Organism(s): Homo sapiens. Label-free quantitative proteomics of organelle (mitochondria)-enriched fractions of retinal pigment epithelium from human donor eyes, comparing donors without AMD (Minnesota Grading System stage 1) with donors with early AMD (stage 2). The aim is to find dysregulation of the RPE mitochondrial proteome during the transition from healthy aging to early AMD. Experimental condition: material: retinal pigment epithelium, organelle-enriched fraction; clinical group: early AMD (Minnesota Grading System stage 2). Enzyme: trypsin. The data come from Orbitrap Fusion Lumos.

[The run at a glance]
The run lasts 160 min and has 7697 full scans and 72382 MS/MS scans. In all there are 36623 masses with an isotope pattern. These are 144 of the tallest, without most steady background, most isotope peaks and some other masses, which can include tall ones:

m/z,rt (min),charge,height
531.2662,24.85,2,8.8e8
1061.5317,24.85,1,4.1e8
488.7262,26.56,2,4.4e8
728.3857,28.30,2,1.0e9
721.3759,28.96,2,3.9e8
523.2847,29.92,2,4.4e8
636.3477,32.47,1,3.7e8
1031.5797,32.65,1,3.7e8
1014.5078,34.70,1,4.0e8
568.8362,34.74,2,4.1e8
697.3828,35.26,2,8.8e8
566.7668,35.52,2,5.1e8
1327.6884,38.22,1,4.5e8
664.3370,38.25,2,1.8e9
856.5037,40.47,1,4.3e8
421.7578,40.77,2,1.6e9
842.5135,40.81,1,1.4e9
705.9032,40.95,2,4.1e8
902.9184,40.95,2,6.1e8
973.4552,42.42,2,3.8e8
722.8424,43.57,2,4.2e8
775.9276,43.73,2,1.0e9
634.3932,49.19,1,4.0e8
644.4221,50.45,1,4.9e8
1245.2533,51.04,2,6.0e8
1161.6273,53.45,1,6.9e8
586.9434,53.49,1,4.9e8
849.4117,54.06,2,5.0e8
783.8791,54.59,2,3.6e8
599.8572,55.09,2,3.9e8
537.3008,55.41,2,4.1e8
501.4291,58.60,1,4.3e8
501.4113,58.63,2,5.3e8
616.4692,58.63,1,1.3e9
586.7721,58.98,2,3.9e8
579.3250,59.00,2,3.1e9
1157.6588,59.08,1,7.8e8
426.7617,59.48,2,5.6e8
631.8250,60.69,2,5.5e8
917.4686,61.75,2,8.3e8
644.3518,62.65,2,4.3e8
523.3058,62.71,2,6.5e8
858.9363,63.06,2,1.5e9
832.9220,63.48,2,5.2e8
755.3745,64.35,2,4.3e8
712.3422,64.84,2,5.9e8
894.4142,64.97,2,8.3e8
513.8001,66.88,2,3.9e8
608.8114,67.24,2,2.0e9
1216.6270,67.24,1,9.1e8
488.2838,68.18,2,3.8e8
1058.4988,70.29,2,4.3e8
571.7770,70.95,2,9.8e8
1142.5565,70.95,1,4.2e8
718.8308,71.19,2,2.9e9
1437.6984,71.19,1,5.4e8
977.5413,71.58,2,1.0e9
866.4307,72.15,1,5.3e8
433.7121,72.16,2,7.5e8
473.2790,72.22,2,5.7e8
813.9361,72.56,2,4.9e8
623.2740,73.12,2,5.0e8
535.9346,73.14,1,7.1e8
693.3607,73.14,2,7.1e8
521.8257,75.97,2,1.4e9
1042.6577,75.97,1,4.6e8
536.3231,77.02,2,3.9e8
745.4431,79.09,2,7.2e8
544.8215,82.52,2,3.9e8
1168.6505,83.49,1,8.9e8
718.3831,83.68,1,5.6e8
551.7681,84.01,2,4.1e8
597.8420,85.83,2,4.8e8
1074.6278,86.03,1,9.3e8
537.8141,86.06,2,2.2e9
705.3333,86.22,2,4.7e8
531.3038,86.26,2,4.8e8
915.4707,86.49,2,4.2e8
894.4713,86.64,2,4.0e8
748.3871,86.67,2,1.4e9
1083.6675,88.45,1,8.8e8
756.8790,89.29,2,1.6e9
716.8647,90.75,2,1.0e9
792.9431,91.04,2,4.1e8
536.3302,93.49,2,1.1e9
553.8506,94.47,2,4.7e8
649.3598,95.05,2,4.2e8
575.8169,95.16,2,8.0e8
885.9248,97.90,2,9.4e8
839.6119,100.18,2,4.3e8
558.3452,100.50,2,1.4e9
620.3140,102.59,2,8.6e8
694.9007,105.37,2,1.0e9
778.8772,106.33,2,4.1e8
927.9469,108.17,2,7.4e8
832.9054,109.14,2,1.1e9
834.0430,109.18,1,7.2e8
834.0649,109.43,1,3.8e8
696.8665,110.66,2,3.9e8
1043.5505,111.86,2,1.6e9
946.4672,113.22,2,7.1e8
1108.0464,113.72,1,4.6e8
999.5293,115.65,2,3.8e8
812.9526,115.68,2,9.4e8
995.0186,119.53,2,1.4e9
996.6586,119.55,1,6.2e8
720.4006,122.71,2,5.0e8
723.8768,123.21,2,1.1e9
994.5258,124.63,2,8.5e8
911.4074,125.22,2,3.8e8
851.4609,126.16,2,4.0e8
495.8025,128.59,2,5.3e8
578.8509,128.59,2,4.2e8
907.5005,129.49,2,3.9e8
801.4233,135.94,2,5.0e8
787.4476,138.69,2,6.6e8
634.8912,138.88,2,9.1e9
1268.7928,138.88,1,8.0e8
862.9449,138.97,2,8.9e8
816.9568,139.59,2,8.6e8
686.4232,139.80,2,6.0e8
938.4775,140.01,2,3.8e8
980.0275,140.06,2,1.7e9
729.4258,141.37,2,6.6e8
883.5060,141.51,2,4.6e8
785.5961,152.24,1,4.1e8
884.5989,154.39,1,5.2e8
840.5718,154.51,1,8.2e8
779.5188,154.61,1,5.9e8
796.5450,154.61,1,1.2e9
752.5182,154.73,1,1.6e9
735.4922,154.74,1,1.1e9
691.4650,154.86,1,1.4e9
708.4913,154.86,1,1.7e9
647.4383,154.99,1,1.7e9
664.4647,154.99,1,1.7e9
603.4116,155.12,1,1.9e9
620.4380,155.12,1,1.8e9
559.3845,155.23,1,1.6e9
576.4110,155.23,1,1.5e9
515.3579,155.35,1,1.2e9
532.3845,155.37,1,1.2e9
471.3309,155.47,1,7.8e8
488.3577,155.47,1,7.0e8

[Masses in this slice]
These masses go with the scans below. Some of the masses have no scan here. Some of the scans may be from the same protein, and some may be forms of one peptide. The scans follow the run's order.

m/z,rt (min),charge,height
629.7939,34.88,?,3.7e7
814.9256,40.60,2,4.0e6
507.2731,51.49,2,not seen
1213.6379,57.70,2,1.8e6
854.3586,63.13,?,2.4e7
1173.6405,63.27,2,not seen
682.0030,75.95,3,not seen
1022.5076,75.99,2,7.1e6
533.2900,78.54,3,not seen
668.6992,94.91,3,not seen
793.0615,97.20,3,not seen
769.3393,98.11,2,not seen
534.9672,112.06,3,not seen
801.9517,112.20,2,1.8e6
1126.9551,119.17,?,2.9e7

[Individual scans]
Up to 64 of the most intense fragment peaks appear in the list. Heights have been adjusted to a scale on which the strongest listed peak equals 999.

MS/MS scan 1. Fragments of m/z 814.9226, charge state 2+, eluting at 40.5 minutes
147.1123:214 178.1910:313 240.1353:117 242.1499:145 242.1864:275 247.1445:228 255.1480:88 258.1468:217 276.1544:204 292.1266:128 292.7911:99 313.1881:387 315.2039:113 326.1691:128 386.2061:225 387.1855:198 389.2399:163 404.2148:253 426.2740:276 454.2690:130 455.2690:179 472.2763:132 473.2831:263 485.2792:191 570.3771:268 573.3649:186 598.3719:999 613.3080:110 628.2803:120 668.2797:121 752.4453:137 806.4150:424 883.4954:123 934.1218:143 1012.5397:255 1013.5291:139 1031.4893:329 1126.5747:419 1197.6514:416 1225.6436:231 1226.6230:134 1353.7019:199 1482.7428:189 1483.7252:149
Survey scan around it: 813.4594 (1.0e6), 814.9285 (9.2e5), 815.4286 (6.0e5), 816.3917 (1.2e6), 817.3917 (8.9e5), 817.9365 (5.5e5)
What it could be: {"RVASALPGMENVQEK": "99%"}
From: Ras-related protein Rab-6B (RAB6B, Q9NRW1)
Peaks accounted for:
147.1123  y1
258.1468  y2-H2O
276.1544  y2
386.2061  y3-H2O
387.1855  y3-NH3
404.2148  y3
485.2792  b5
570.3771  a6
598.3719  b6
628.2803  PGMENV internal
752.4453  b8
806.4150  p-NH3++
883.4954  b9
1012.5397  b10
1031.4893  y9
1126.5747  b11
1197.6514  a12
1225.6436  b12
1353.7019  b13
1482.7428  b14

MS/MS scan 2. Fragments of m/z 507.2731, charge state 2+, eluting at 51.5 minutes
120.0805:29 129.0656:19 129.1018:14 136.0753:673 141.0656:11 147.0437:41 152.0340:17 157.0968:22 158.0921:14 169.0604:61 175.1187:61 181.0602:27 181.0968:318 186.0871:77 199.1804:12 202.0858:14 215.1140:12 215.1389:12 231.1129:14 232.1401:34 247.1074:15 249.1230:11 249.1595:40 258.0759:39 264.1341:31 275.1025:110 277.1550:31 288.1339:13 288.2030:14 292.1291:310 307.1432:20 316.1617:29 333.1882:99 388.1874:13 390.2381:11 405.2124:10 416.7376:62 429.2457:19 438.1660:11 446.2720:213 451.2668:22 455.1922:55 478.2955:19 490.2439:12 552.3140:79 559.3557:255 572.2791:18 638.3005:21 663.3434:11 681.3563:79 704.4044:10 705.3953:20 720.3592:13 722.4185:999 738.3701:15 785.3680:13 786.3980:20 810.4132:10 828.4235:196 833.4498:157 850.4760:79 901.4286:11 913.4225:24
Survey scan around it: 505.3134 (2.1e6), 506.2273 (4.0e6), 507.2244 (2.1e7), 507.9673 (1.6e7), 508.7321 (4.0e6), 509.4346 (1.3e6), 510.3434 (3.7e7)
What it could be: {"YQYLLTGR": "99%"}
From: Metalloproteinase inhibitor 3 (TIMP3, P35625)
Peaks accounted for:
136.0753  imm Y
158.0921  y1-NH3
175.1187  y1
215.1140  y2-NH3
215.1389  LT internal
232.1401  y2
249.1595  YL-CO internal
264.1341  a2
275.1025  b2-NH3
277.1550  YL internal
292.1291  b2
316.1617  y3-NH3
333.1882  y3
390.2381  YLL internal
405.2124  QYL internal
416.7376  y7-H2O++
429.2457  y4-NH3
438.1660  b3-NH3
446.2720  y4
455.1922  b3
559.3557  y5
663.3434  b5-H2O
681.3563  b5
704.4044  y6-H2O
705.3953  y6-NH3
722.4185  y6
833.4498  y7-NH3
850.4760  y7

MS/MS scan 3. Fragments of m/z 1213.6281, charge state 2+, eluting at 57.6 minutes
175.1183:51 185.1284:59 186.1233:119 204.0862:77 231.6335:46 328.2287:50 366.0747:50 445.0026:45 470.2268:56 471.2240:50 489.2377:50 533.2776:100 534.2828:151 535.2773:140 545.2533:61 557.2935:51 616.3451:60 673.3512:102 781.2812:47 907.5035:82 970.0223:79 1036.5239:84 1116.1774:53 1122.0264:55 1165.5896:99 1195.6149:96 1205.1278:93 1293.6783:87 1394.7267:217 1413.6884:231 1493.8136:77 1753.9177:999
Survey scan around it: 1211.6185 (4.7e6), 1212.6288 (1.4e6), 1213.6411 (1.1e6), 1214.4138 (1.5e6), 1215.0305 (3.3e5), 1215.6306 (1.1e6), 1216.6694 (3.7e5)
What it could be: {"ALSSEGKPYVTKEELYQNLTR": "99%"}
From: Spectrin alpha chain, non-erythrocytic 1 (SPTAN1, Q13813)
Peaks accounted for:
175.1183  y1
185.1284  b2
186.1233  GK internal
470.2268  b5-H2O
545.2533  b6
673.3512  b7
907.5035  y7
970.0223  y16++
1036.5239  y8
1165.5896  y9
1205.1278  p-NH3++
1293.6783  y10
1394.7267  y11
1493.8136  y12
1753.9177  y14

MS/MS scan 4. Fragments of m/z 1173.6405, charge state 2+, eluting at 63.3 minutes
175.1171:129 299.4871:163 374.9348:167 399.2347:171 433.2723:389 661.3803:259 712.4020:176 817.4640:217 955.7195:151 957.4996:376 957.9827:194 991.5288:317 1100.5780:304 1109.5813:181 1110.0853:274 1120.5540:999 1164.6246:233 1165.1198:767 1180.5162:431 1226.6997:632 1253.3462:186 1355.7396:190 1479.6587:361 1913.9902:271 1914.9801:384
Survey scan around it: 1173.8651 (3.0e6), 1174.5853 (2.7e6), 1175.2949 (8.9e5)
What it could be: {"RLEAELAAHEPAIQGVLDTGKK": "90%"}
From: Spectrin alpha chain, non-erythrocytic 1 (SPTAN1, Q13813)
Peaks accounted for:
399.2347  b3
433.2723  y4
661.3803  y6
817.4640  y8
957.4996  b18++
991.5288  b9
1100.5780  b21++
1120.5540  b10
1164.6246  p-H2O++
1165.1198  p-NH3++
1226.6997  y12
1355.7396  y13
1913.9902  b18
1914.9801  b18 isotope

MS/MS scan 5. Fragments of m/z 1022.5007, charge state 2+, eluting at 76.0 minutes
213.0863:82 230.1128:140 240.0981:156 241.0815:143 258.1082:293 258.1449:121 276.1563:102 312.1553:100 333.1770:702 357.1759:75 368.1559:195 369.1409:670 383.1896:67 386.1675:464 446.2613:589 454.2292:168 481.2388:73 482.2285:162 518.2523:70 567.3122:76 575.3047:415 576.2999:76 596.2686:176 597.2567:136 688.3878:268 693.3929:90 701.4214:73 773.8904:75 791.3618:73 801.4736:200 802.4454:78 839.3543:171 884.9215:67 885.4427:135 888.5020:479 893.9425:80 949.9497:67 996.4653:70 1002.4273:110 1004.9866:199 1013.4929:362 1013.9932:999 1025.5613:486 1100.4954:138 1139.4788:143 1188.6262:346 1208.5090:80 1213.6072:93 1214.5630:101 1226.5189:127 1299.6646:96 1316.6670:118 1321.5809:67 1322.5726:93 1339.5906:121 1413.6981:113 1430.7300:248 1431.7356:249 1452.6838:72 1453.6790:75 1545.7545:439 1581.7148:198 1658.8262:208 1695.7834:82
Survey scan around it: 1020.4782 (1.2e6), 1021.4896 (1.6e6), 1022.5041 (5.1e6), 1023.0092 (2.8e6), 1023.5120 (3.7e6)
What it could be: {"QEQIDNQYHSLLELGEK": "99%"}
From: a variant or close relative of Spectrin alpha chain, non-erythrocytic 1 (SPTAN1, Q13813)
Peaks accounted for:
230.1128  a2
240.0981  b2-H2O
241.0815  b2-NH3
258.1082  b2
258.1449  y2-H2O
276.1563  y2
333.1770  y3
357.1759  QID internal
368.1559  b3-H2O
369.1409  b3-NH3
386.1675  b3
446.2613  y4
481.2388  b4-H2O
482.2285  b4-NH3
575.3047  y5
596.2686  b5-H2O
597.2567  b5-NH3
688.3878  y6
791.3618  b13-NH3++
801.4736  y7
839.3543  b7-NH3
884.9215  b15++
885.4427  y15-NH3++
888.5020  y8
1002.4273  b8-NH3
1013.4929  p-H2O++
1013.9932  p-NH3++
1025.5613  y9
1139.4788  b9-NH3
1188.6262  y10
1226.5189  b10-NH3
1299.6646  y11-NH3
1339.5906  b11-NH3
1413.6981  y12-NH3
1430.7300  y12
1431.7356  y12 isotope
1452.6838  b12-NH3
1453.6790  b12-NH3 isotope
1545.7545  y13
1581.7148  b13-NH3
1658.8262  y14

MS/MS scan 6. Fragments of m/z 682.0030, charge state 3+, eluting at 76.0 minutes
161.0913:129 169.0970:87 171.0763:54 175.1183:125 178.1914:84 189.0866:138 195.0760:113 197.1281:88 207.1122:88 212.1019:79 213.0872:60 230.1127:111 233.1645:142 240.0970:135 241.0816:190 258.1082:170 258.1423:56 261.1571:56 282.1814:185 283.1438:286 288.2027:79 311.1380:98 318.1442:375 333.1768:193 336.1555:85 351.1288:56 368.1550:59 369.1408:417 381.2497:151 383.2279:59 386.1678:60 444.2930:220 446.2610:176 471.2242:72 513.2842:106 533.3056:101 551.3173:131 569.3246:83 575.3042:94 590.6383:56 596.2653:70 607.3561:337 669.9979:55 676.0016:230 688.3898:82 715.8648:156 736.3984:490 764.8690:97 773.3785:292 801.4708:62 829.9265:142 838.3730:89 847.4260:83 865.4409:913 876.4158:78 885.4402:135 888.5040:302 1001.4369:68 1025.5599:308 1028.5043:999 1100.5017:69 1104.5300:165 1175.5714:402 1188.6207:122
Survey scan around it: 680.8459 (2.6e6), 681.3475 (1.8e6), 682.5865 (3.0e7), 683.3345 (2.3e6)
The same neutral mass as scan 5, in a different charge state and at about the same time. The peaks in common include that scan's y3, y4, y5, y6, y7, y8, y9 and y10.
What it could be: {"QEQIDNQYHSLLELGEK": "99%"}
From: a variant or close relative of Spectrin alpha chain, non-erythrocytic 1 (SPTAN1, Q13813)
Peaks accounted for:
230.1127  a2
240.0970  b2-H2O
241.0816  b2-NH3
258.1082  b2
258.1423  y2-H2O
333.1768  y3
368.1550  b3-H2O
369.1408  b3-NH3
386.1678  b3
446.2610  y4
513.2842  y9++
575.3042  y5
596.2653  b5-H2O
676.0016  p-H2O+++
688.3898  y6
715.8648  y12++
764.8690  y13-NH3++
773.3785  y13++
801.4708  y7
829.9265  y14++
838.3730  b7-H2O
876.4158  b15-NH3++
885.4402  y15-NH3++
888.5040  y8
1001.4369  b8-H2O
1025.5599  y9
1188.6207  y10
Probably co-isolated: TSFYEEYGVIR (2+, m/z 682.33): y1 175.1183, b2 189.0866, y2 288.2027, b3 336.1555, y4 444.2930, y5 607.3561, y6 736.3984, y7 865.4409, y8 1028.5043, y9 1175.5714

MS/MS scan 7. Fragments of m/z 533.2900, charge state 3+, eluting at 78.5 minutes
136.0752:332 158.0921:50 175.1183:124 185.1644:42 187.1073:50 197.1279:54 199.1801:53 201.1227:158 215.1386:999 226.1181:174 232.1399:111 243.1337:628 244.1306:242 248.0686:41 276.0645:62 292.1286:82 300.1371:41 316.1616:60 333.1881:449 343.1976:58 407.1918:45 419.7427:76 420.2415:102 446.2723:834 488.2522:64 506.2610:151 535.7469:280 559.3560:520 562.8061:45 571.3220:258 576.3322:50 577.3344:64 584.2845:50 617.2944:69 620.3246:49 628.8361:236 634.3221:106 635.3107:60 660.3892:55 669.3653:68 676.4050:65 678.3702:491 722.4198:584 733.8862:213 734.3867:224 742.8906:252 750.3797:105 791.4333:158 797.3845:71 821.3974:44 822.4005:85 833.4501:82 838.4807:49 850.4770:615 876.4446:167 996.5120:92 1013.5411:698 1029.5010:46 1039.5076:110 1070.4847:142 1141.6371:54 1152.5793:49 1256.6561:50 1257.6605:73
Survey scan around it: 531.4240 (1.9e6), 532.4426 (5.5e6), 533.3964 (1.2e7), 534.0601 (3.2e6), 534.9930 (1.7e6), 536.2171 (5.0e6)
Relative to scan 2, this peptide measures about 584.32 Da heavier. Recurring here: scan 2's y1, y2, y3, y4, y5, y6 and y7. Shifted by that mass: that scan's b2 to 876.4446 (b7 here), b3 to 1039.5076 (b8 here).
What it could be: {"LEVN(deam)KYQYLLTGR": "99%"}
From: Metalloproteinase inhibitor 3 (TIMP3, P35625)
Peaks accounted for:
136.0752  imm Y
158.0921  y1-NH3
175.1183  y1
215.1386  a2
232.1399  y2
243.1337  b2
244.1306  N(deam)K internal
292.1286  YQ internal
316.1616  y3-NH3
333.1881  y3
343.1976  VN(deam)K internal
407.1918  N(deam)KY internal
446.2723  y4
506.2610  VN(deam)KY internal
559.3560  y5
562.8061  y9-NH3++
571.3220  y9++
620.3246  y10-NH3++
628.8361  y10++
669.3653  y11-H2O++
678.3702  y11++
722.4198  y6
733.8862  y12-H2O++
734.3867  y12-H2O++ isotope
742.8906  y12++
833.4501  y7-NH3
850.4770  y7
876.4446  b7
996.5120  y8-NH3
1013.5411  y8
1039.5076  b8
1141.6371  y9
1256.6561  y10
1257.6605  y10 isotope

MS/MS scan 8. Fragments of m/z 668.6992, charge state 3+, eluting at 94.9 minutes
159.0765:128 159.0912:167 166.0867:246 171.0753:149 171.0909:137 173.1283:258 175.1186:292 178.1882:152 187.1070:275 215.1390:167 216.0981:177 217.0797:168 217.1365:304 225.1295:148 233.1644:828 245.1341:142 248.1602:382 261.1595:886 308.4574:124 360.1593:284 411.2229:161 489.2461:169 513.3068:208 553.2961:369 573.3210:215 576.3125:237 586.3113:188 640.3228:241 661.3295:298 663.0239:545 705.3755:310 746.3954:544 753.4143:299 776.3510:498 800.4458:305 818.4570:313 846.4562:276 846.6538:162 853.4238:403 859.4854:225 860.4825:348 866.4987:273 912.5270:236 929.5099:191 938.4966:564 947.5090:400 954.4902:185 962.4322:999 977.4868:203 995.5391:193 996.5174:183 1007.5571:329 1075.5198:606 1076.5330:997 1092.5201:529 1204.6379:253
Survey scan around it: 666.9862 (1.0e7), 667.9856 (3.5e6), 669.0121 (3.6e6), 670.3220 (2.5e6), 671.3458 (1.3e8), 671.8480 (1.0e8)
What it could be: {"KSEIQTLKEEIEQSLTK": "99%"}
From: E3 ubiquitin/ISG15 ligase TRIM25 (TRIM25, Q14258)
Peaks accounted for:
248.1602  y2
586.3113  b5
663.0239  p-NH3+++
705.3755  y6
800.4458  b7
818.4570  y7
938.4966  y16++
947.5090  y8
1076.5330  y9
1204.6379  y10

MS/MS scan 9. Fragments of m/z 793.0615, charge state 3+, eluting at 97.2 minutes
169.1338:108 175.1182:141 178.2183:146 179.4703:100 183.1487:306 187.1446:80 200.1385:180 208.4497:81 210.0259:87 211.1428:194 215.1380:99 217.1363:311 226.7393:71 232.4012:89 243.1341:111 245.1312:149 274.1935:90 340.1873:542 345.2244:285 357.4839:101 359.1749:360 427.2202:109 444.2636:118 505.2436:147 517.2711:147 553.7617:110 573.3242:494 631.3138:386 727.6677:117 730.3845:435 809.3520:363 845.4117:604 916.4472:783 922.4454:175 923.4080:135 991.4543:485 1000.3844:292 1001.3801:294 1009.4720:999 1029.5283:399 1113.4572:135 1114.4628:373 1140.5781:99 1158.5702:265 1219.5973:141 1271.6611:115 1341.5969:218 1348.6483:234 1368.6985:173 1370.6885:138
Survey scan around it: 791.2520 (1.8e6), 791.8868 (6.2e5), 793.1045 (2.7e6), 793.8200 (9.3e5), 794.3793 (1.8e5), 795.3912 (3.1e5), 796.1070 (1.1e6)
What it could be: {"HLGSQGGGDLSPLELADVNGDGLR": "99%"}
From: Protein FAM234B (FAM234B, A2RU67)
Peaks accounted for:
175.1182  y1
183.1487  PL-CO internal
211.1428  PL internal
215.1380  LE-CO internal
243.1341  LE internal
340.1873  PLE internal
345.2244  y3
427.2202  SPLE internal
505.2436  b11++
517.2711  y5
553.7617  b12++
631.3138  y6
730.3845  y7
809.3520  b9
845.4117  y8
916.4472  y9
922.4454  b10
991.4543  b11-H2O
1009.4720  b11
1029.5283  y10
1140.5781  y11-H2O
1158.5702  y11
1219.5973  b13
1271.6611  y12
1348.6483  b14
1368.6985  y13

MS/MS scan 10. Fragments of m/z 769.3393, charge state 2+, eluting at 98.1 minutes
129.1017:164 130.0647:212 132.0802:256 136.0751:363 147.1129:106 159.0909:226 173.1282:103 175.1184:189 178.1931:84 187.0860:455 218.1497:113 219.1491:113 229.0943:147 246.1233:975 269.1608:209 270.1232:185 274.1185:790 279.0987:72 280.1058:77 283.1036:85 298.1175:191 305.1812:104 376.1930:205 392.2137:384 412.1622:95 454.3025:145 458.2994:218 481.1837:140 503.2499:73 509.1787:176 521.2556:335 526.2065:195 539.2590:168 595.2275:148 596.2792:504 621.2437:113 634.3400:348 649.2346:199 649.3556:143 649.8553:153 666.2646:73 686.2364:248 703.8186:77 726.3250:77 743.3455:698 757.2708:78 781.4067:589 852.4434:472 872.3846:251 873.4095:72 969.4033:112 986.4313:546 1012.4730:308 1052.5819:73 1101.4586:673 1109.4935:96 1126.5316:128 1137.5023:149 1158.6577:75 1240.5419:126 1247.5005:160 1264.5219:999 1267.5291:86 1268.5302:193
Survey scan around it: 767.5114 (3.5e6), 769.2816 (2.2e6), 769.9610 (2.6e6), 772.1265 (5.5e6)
What it could be: {"(pyro)-QWNNC(cam)AFLESSAK": "99%"}
From: Ras-related protein Rap-1b (RAP1B, P61224) (or a close relative)
Peaks accounted for:
129.1017  y1-H2O
147.1129  y1
159.0909  imm W
218.1497  y2
270.1232  a2
280.1058  b2-H2O
298.1175  b2
305.1812  y3
392.2137  y4
412.1622  b3
503.2499  y5-H2O
509.1787  b4-NH3
521.2556  y5
526.2065  b4
634.3400  y6
686.2364  b5
757.2708  b6
781.4067  y7
852.4434  y8
1012.4730  y9
1109.4935  y10-NH3

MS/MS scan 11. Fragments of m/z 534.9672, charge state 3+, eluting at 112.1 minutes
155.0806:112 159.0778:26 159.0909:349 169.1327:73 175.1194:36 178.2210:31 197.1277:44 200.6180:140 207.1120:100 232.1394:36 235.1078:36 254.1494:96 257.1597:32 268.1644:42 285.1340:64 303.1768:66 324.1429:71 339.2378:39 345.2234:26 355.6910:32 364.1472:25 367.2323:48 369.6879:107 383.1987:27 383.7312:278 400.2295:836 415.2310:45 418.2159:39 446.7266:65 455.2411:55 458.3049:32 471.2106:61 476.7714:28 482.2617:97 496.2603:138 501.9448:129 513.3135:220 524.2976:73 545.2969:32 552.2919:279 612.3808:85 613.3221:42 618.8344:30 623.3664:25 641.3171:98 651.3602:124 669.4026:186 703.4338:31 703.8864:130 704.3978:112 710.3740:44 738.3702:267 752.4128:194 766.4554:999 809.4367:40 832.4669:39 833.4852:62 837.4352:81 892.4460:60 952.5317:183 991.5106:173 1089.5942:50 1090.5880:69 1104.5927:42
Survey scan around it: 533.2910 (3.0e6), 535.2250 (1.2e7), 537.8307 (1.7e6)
What it could be: {"VPGIFHWPGVLPAGR": "99%"}
From: Arylsulfatase D (ARSD, P51689)
Peaks accounted for:
155.0806  PG internal
159.0909  imm W
169.1327  a2
175.1194  y1
197.1277  b2
200.6180  y4++
232.1394  y2
254.1494  b3
257.1597  y5++
268.1644  PGI internal
285.1340  FH internal
303.1768  y3
324.1429  HW internal
339.2378  a4
367.2323  b4
383.1987  y4-NH3
383.7312  y8++
400.2295  y4
415.2310  PGIF internal
455.2411  GIFH internal
471.2106  FHW internal
476.7714  y9++
496.2603  b9++
501.9448  y14+++
513.3135  y5
545.2969  y10++
552.2919  PGIFH internal
612.3808  y6
618.8344  y11++
623.3664  a6
651.3602  b6
669.4026  y7
703.8864  y13++
738.3702  PGIFHW internal
752.4128  y14++
766.4554  y8
837.4352  b7
952.5317  y9
991.5106  b9
1089.5942  y10
1090.5880  b10

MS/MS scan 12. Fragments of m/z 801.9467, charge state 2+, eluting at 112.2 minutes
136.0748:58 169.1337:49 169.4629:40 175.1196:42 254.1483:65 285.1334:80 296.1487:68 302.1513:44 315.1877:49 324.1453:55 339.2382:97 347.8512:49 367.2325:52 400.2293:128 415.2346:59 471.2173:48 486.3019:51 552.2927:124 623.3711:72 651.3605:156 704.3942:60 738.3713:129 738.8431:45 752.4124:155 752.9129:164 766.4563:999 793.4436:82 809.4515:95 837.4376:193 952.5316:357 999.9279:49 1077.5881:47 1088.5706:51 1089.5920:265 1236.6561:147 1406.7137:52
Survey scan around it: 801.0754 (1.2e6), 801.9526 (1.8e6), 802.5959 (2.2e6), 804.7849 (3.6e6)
Same neutral mass as scan 11, in a different charge state and at about the same time. The peaks in common include that scan's b6, b7, y1, y4, y8, y9, y10 and y14++.
What it could be: {"VPGIFHWPGVLPAGR": "99%"}
From: Arylsulfatase D (ARSD, P51689)
Peaks accounted for:
169.1337  a2
175.1196  y1
254.1483  b3
285.1334  FH internal
296.1487  HW-CO internal
324.1453  HW internal
339.2382  a4
367.2325  b4
400.2293  y4
415.2346  PGIF internal
552.2927  PGIFH internal
651.3605  b6
738.3713  PGIFHW internal
752.4124  y14++
752.9129  y14++ isotope
766.4563  y8
837.4376  b7
952.5316  y9
1089.5920  y10
1236.6561  y11

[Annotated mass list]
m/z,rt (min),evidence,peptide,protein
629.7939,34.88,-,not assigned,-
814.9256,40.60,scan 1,RVASALPGMENVQEK,RAB6B
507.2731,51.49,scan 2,YQYLLTGR,TIMP3
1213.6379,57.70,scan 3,ALSSEGKPYVTKEELYQNLTR,SPTAN1
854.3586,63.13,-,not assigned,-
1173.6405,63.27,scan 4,RLEAELAAHEPAIQGVLDTGKK,SPTAN1
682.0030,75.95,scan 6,QEQIDNQYHSLLELGEK,a variant or close relative of SPTAN1
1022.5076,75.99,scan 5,QEQIDNQYHSLLELGEK,a variant or close relative of SPTAN1
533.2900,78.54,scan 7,LEVN(deam)KYQYLLTGR,TIMP3
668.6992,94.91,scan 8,KSEIQTLKEEIEQSLTK,TRIM25
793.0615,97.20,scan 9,HLGSQGGGDLSPLELADVNGDGLR,FAM234B
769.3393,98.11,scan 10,(pyro)-QWNNC(cam)AFLESSAK,RAP1B (or a close relative)
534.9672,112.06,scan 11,VPGIFHWPGVLPAGR,ARSD
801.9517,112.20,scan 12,VPGIFHWPGVLPAGR,ARSD
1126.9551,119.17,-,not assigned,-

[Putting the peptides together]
- Scans 2 and 7: 2 peptides of Metalloproteinase inhibitor 3 (TIMP3, P35625). These scans cover residues 95-107 of its 211 residues.
- Scans 3, 4, 5 and 6: 3 peptides of Spectrin alpha chain, non-erythrocytic 1 (SPTAN1, Q13813) or of its close relatives.